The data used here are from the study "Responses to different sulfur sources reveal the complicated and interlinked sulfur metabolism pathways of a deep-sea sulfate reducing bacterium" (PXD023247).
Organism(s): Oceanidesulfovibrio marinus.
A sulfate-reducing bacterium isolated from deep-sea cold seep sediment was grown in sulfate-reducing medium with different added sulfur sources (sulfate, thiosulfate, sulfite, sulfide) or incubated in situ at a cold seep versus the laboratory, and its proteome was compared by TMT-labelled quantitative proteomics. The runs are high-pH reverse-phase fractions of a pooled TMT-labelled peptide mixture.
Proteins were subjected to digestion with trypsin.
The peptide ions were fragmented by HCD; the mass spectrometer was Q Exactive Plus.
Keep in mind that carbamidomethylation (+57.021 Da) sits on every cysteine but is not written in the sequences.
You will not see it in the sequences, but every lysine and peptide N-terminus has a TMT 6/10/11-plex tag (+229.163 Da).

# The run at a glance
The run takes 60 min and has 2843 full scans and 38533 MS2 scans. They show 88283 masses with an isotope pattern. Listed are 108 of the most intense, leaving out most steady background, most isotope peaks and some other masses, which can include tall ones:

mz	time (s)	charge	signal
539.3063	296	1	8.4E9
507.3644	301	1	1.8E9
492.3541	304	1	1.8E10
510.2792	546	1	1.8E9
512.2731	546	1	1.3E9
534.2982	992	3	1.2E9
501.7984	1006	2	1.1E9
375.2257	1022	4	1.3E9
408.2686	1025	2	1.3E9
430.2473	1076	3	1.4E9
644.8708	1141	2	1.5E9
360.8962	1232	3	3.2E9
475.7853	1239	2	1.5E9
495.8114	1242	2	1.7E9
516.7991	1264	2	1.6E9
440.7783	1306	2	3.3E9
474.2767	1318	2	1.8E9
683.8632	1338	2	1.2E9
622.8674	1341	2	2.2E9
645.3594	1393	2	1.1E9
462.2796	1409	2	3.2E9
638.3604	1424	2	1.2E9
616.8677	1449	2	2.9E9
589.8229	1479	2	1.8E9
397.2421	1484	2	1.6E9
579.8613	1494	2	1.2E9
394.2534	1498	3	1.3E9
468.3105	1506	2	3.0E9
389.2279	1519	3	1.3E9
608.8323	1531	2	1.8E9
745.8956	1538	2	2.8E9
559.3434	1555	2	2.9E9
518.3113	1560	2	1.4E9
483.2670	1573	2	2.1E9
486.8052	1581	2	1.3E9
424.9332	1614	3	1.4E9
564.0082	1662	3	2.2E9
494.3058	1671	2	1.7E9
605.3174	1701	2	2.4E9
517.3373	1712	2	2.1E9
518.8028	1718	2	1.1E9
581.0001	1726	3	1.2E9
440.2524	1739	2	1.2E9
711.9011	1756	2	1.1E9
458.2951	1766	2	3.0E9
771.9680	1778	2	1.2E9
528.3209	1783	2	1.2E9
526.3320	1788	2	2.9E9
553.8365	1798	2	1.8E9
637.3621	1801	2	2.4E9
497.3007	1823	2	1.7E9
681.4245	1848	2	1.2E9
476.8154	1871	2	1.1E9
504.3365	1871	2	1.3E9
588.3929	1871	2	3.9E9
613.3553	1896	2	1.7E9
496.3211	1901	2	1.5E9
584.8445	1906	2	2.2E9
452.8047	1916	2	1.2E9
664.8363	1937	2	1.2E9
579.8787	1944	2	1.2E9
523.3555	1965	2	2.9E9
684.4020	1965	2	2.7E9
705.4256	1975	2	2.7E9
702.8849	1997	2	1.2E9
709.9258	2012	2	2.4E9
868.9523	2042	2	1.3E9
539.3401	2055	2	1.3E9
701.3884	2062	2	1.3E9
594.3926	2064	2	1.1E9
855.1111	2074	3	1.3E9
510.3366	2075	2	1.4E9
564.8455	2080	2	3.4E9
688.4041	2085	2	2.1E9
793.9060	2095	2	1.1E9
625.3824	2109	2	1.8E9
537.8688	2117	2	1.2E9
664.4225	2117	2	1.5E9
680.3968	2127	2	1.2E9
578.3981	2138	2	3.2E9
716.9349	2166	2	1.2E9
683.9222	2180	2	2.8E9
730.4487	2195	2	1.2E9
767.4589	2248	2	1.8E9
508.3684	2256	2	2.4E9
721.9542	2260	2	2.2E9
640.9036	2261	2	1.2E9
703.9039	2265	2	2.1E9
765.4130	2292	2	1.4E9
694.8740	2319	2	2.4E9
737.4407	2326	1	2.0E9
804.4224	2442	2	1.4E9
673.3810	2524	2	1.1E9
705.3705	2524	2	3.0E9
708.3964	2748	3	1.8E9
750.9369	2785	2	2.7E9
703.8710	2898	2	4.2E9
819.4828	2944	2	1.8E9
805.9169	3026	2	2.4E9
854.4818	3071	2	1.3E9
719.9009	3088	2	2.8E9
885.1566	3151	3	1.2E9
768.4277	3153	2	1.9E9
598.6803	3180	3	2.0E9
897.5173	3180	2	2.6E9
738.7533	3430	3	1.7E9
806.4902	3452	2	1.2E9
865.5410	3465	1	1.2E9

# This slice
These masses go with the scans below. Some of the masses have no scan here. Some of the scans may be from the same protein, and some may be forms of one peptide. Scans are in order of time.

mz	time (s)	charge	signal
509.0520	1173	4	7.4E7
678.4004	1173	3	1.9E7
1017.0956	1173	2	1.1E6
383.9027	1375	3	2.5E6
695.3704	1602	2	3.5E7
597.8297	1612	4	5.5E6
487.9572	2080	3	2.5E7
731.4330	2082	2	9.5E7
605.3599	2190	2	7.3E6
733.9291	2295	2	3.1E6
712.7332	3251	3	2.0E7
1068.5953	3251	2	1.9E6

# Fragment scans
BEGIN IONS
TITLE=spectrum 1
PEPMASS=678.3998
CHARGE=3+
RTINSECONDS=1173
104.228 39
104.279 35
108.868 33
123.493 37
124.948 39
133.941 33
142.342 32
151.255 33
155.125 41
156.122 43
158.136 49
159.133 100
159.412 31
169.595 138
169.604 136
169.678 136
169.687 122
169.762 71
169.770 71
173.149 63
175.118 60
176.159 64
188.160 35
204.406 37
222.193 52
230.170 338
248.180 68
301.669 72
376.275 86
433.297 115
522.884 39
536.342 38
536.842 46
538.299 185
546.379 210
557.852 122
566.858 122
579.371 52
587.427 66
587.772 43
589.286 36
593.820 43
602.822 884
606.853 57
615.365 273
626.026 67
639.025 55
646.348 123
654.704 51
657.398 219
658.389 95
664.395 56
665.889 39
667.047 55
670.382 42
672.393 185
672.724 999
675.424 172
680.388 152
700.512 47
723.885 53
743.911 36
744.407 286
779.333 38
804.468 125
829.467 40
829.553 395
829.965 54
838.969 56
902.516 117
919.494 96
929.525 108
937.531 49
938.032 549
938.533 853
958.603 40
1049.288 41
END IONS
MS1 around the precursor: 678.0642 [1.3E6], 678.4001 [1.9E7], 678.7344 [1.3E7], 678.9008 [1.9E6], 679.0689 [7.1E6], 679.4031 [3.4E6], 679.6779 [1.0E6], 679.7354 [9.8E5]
Proposed peptides:
  KLEERDEEIGK [99%]
Annotated peaks: 230.170 tag ion, 376.275 y1, 433.297 y2, 538.299 y7(2+), 546.379 y3, 557.852 b5(2+), 587.427 b1, 593.820 y8-H2O(2+), 602.822 y8(2+), 606.853 b6-NH3(2+), 615.365 b6(2+), 672.393 precursor-H2O(3+), 672.724 precursor-NH3(3+), 675.424 y4, 700.512 b2, 723.885 y10(2+), 744.407 b8(2+), 804.468 y5, 829.467 b10(2+), 829.553 b3, 829.965 b10(2+) iso1, 919.494 y6, 958.603 b4

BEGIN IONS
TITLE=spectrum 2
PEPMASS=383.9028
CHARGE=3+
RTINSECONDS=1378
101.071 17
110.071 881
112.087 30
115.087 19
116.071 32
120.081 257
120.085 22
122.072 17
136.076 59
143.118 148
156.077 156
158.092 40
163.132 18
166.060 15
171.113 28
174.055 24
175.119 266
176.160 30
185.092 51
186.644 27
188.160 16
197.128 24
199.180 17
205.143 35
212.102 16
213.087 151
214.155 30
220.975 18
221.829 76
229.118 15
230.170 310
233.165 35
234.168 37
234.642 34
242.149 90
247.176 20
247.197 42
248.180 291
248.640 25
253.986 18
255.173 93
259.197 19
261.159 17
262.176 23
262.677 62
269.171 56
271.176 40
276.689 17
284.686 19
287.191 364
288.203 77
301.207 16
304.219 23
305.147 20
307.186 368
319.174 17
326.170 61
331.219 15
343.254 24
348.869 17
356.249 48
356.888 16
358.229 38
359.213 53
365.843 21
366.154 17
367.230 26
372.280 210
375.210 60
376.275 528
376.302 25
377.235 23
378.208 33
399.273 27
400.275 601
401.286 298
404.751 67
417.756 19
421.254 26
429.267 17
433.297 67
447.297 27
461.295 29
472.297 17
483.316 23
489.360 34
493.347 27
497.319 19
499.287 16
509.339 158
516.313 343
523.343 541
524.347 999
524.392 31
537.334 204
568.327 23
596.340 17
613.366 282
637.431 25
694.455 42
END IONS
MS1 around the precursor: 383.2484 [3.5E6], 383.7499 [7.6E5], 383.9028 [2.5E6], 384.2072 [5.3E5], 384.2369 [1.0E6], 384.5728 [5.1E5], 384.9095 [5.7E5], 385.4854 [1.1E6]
Proposed peptides:
  GIHPDIIR [99%]
Annotated peaks: 110.071 immonium H, 112.087 immonium R-NH3, 158.092 y1-NH3, 175.119 y1, 185.092 internal-PD-CO, 213.087 internal-PD, 229.118 internal-DI, 230.170 tag ion, 259.197 a1, 269.171 b3(2+), 271.176 y2-NH3, 287.191 b1, 288.203 y2, 307.186 y5(2+), 326.170 internal-PDI, 372.280 a2, 375.210 b5(2+), 400.275 b2, 401.286 y3, 499.287 y4-NH3, 509.339 a3, 516.313 y4, 537.334 b3, 596.340 y5-NH3, 613.366 y5

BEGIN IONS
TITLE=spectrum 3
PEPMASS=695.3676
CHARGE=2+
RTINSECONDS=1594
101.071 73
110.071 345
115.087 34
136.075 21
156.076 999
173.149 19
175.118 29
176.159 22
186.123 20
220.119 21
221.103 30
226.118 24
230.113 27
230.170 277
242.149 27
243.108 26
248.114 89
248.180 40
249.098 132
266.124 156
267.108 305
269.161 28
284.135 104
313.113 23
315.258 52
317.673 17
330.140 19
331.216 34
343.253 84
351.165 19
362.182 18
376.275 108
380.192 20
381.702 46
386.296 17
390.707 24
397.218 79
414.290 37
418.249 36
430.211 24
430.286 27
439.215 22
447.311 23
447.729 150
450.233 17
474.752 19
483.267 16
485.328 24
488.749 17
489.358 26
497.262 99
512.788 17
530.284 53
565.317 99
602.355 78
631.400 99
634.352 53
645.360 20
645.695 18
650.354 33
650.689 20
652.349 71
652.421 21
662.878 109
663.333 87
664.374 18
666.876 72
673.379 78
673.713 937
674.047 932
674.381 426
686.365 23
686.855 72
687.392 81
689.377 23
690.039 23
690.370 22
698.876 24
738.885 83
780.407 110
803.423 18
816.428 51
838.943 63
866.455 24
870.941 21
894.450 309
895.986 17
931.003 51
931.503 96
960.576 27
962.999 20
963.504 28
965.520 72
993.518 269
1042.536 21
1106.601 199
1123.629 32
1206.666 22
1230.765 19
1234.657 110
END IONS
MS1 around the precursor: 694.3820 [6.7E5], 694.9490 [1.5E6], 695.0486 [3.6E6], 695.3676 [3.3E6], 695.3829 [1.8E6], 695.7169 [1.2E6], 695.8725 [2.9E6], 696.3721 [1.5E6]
Proposed peptides:
  TSFSQNVLQH [99%]
Annotated peaks: 101.071 immonium Q, 110.071 immonium H, 156.076 y1, 230.170 tag ion, 266.124 y2-H2O, 267.108 y2-NH3, 284.135 y2, 330.140 internal-SQN, 331.216 b1, 380.192 y3-NH3, 397.218 y3, 418.249 b2, 565.317 b3, 652.349 b4, 686.365 precursor-H2O(2+), 686.855 precursor-NH3(2+), 780.407 b5, 866.455 a6, 894.450 b6, 965.520 a7, 993.518 b7, 1106.601 b8, 1206.666 a9, 1234.657 b9

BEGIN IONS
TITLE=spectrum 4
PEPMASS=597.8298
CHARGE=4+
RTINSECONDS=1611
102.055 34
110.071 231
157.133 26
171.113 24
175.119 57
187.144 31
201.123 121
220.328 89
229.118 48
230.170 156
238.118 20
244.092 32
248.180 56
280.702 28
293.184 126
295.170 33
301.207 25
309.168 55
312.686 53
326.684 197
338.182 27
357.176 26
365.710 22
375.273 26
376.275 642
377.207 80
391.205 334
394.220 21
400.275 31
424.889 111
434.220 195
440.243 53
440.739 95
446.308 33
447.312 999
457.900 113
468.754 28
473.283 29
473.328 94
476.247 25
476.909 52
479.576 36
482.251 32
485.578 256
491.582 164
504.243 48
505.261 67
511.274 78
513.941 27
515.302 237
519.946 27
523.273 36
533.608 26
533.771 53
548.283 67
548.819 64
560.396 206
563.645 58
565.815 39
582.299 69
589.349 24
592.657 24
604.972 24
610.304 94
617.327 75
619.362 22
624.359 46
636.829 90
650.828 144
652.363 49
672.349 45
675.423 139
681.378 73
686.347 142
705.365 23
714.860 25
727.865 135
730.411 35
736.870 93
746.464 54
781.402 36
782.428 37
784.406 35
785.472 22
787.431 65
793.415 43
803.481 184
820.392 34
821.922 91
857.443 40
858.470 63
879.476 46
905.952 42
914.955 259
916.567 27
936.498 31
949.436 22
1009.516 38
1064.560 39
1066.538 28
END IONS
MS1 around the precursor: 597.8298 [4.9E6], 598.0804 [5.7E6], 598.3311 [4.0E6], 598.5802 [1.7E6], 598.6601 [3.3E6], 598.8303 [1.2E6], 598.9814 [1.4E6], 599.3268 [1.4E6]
Proposed peptides:
  AVDHEVEGPHATIGADLAK [99%]
Annotated peaks: 102.055 immonium E, 110.071 immonium H, 171.113 internal-IG, 201.123 internal-EV-CO, 229.118 internal-EV, 230.170 tag ion, 244.092 internal-GAD, 280.702 y3(2+), 301.207 b1, 326.684 b4(2+), 357.176 internal-IGAD, 376.275 y1, 391.205 b5(2+), 400.275 b2, 434.220 b10(3+), 440.739 b6(2+), 447.312 y2, 457.900 b11(3+), 491.582 b12(3+), 505.261 b7(2+), 515.302 b3, 533.771 b8(2+), 548.283 b14(3+), 560.396 y3, 582.299 b9(2+), 610.304 b16(3+), 650.828 b10(2+), 652.363 b4, 675.423 y4, 686.347 b11(2+), 727.865 b12-H2O(2+), 736.870 b12(2+), 746.464 y5, 781.402 b5, 784.406 b13-H2O(2+), 785.472 y6-H2O, 793.415 b13(2+), 803.481 y6, 821.922 b14(2+), 857.443 b15(2+), 905.952 b16-H2O(2+), 914.955 b16(2+), 916.567 y7, 1009.516 b7, 1066.538 b8
Another precursor seems to contribute: NCIIGAGPTGLGAAHR/3 at m/z 598.66, with 175.119 y1, 504.243 b2, 511.274 y5, 617.327 b3, 624.359 y6, 681.378 y7, 730.411 b4, 782.428 y8, 787.431 b5, 858.470 b6, 879.476 y9, 936.498 y10, 1064.560 y12

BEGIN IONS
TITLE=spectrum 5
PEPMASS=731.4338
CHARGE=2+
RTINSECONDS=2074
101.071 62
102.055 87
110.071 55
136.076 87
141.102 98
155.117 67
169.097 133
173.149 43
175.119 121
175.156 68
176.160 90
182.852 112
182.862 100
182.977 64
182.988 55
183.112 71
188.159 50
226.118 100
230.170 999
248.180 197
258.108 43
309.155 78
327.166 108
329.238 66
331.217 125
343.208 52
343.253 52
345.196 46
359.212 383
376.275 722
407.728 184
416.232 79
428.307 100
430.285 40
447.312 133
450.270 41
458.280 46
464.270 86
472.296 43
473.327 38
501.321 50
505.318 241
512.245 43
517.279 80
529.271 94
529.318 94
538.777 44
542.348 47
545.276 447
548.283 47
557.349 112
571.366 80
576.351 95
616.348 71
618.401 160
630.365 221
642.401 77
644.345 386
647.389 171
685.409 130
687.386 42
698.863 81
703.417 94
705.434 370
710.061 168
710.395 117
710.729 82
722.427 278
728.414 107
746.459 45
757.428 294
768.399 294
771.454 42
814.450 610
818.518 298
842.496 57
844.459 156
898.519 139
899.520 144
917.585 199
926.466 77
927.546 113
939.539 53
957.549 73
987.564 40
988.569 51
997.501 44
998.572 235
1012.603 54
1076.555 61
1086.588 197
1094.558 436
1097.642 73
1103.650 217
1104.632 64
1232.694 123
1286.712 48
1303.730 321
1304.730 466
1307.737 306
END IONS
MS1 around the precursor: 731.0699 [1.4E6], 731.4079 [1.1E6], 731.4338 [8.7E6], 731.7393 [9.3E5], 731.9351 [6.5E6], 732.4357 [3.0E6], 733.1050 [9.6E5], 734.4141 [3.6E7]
Proposed peptides:
  EGEVLSLEK [99%]
Annotated peaks: 102.055 immonium E, 230.170 tag ion, 331.217 a1, 359.212 b1, 376.275 y1, 416.232 b2, 505.318 y2, 517.279 a3, 545.276 b3, 616.348 a4, 618.401 y3, 644.345 b4, 705.434 y4, 722.427 precursor-H2O(2+), 757.428 b5, 818.518 y5, 844.459 b6, 917.585 y6, 939.539 b7-H2O, 957.549 b7, 1086.588 b8, 1103.650 y8

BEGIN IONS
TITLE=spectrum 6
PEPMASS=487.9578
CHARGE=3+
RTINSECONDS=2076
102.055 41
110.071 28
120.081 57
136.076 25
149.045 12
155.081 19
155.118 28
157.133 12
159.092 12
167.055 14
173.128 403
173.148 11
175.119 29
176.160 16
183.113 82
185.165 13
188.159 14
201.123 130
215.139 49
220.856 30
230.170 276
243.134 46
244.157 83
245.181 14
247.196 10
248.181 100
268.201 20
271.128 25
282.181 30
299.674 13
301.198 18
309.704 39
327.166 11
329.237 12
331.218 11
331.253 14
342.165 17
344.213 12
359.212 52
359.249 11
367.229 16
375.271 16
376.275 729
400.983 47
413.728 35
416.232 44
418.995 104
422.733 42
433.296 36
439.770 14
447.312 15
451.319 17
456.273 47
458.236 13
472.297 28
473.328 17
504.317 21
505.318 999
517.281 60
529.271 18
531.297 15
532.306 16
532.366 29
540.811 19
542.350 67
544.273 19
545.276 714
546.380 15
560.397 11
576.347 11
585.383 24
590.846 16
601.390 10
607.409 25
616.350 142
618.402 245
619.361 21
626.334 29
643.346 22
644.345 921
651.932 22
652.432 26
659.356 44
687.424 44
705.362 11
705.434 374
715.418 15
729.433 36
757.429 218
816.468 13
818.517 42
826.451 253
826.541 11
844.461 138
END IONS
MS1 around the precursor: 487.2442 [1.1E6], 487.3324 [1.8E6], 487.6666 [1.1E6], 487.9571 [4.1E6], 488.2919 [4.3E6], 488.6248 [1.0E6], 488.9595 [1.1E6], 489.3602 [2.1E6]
The same neutral mass as scan 5, at another charge and at about the same time. Shared peaks include scan 5's b4, b5, b6, y1, y2, y3, y4 and y5.
Proposed peptides:
  EGEVLSLEK [99%]
Annotated peaks: 102.055 immonium E, 173.128 internal-LS-CO, 183.113 internal-LS-H2O, 201.123 internal-LS, 215.139 internal-LE-CO, 230.170 tag ion, 243.134 internal-LE, 244.157 y2-H2O(2+), 309.704 y3(2+), 331.218 a1, 344.213 y4-H2O(2+), 359.212 b1, 359.249 y1-NH3, 376.275 y1, 416.232 b2, 505.318 y2, 517.281 a3, 545.276 b3, 616.350 a4, 618.402 y3, 626.334 b4-H2O, 644.345 b4, 687.424 y4-H2O, 705.434 y4, 729.433 a5, 757.429 b5, 816.468 a6, 818.517 y5, 826.451 b6-H2O, 844.461 b6

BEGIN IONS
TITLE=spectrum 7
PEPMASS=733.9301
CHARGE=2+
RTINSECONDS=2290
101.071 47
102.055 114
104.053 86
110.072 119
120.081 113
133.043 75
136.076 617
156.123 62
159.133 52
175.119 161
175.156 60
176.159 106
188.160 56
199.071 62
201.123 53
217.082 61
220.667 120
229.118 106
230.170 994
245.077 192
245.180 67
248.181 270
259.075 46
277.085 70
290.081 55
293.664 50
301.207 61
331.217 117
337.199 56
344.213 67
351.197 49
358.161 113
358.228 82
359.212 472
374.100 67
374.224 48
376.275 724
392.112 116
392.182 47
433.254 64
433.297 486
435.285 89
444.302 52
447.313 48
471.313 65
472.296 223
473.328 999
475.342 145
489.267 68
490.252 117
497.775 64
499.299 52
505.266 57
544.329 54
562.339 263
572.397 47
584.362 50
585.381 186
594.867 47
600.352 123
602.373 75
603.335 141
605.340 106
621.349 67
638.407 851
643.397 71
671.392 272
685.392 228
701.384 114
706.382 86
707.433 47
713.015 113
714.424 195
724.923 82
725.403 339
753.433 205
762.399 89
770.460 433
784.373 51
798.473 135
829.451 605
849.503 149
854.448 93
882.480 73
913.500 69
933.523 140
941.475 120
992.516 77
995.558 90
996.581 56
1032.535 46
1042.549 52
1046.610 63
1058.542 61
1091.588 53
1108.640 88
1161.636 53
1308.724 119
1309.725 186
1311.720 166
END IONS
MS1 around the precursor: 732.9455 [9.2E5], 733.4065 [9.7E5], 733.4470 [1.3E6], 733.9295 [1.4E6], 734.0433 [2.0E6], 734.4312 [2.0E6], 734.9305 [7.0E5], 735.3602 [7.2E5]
Proposed peptides:
  ELLEN[Deamidated]YVK [99%]
Annotated peaks: 102.055 immonium E, 136.076 immonium Y, 230.170 tag ion, 331.217 a1, 358.161 internal-LEN[Deamidated], 359.212 b1, 376.275 y1, 444.302 a2, 472.296 b2, 475.342 y2, 585.381 b3, 638.407 y3, 714.424 b4, 724.923 precursor-H2O(2+), 753.433 y4, 829.451 b5, 882.480 y5, 992.516 b6, 995.558 y6, 1091.588 b7, 1108.640 y7

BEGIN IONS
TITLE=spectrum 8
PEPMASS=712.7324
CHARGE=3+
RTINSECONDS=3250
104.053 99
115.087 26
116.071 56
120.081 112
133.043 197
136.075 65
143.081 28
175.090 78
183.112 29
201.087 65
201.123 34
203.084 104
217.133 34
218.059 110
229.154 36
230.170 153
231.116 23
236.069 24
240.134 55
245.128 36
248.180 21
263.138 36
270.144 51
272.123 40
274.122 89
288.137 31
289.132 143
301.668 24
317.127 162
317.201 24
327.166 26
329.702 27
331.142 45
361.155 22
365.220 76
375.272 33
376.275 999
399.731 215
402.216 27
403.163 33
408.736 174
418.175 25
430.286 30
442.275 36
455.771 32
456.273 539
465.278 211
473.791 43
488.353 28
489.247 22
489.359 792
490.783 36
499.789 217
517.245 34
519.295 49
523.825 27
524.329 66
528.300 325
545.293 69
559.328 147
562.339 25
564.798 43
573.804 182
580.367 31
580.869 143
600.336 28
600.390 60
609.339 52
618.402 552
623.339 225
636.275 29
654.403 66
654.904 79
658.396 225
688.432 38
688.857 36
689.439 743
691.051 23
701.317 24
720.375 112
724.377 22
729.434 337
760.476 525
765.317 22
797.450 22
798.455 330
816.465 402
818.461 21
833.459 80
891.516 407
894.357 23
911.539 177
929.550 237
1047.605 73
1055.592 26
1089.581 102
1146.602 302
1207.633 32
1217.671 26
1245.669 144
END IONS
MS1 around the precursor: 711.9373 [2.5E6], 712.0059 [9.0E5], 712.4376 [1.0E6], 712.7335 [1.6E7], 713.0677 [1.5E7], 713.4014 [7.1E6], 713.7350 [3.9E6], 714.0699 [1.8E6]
Proposed peptides:
  SLEVASLCGVMAAELK [99%]
Annotated peaks: 104.053 immonium M, 115.087 internal-AA-CO, 133.043 immonium C(cam), 143.081 internal-AA, 175.090 internal-MA-CO, 183.112 internal-SL-H2O, 201.087 internal-AE, 201.123 internal-SL, 203.084 internal-MA, 218.059 internal-CG, 230.170 tag ion, 231.116 internal-VM, 272.123 internal-AAE, 274.122 internal-LC, 288.137 internal-GVM, 317.127 internal-CGV, 317.201 b1, 331.142 internal-LCG, 361.155 internal-SLC, 376.275 y1, 403.163 internal-MAAE, 418.175 internal-SLCG, 430.286 b2, 489.359 y2, 559.328 b3, 600.390 y3-H2O, 618.402 y3, 658.396 b4, 689.439 y4, 729.434 b5, 760.476 y5, 798.455 b6-H2O, 816.465 b6, 891.516 y6, 911.539 b7-H2O, 929.550 b7, 1047.605 y8, 1089.581 b8, 1146.602 b9, 1207.633 y9, 1217.671 a10, 1245.669 b10

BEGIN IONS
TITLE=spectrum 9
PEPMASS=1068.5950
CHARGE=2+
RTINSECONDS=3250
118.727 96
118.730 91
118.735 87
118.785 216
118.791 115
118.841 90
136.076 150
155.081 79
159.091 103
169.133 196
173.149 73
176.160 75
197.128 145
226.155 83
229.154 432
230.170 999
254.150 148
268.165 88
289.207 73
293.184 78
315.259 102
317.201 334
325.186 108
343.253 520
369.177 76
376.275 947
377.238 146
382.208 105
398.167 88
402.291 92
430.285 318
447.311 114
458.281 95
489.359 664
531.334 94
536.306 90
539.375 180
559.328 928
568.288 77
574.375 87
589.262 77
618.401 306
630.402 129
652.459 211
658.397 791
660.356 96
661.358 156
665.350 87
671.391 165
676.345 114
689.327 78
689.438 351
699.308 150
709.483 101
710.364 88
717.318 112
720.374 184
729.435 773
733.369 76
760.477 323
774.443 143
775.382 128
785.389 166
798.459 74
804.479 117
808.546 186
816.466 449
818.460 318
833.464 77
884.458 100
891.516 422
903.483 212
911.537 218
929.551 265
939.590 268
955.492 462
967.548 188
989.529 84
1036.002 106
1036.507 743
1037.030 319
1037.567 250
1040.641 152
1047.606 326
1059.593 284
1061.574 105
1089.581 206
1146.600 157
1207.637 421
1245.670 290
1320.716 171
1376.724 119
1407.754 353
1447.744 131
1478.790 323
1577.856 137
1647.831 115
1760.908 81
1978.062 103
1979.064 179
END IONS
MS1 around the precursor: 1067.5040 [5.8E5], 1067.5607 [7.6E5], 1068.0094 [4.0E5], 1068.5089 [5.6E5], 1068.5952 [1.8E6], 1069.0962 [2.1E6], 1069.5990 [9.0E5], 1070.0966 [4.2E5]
Same neutral mass as scan 8, at another charge and at about the same time. The peaks in common include scan 8's y1, y2, y3, y4, y5, y6, y8 and y9.
Proposed peptides:
  SLEVASLCGVMAAELK [99%]
Annotated peaks: 230.170 tag ion, 289.207 a1, 317.201 b1, 376.275 y1, 402.291 a2, 430.285 b2, 489.359 y2, 531.334 a3, 559.328 b3, 618.401 y3, 630.402 a4, 658.397 b4, 689.438 y4, 729.435 b5, 760.477 y5, 798.459 b6-H2O, 816.466 b6, 891.516 y6, 911.537 b7-H2O, 929.551 b7, 1047.606 y8, 1059.593 precursor-H2O(2+), 1089.581 b8, 1146.600 b9, 1207.637 y9, 1245.670 b10, 1320.716 y10, 1407.754 y11, 1447.744 b12, 1478.790 y12, 1577.856 y13, 1647.831 b14, 1760.908 b15

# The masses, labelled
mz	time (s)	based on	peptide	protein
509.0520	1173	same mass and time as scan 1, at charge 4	KLEERDEEIGK	rny
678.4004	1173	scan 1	KLEERDEEIGK	rny
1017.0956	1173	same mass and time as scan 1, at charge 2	KLEERDEEIGK	rny
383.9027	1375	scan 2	GIHPDIIR	rny
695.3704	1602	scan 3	TSFSQNVLQH	rny
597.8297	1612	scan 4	AVDHEVEGPHATIGADLAK	rny
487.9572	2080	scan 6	EGEVLSLEK	rny
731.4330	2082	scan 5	EGEVLSLEK	rny
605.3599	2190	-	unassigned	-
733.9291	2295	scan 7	ELLEN[Deamidated]YVK	rny
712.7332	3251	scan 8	SLEVASLCGVMAAELK	rny
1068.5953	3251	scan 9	SLEVASLCGVMAAELK	rny

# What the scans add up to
- Scans 1, 2, 3, 4, 5, 6, 7, 8 and 9: 7 peptides of Ribonuclease Y (rny, A0A6P1ZJR1). These scans cover residues 109-117, 125-135, 314-321, 330-355, 373-391 and 436-443 of its 520 residues.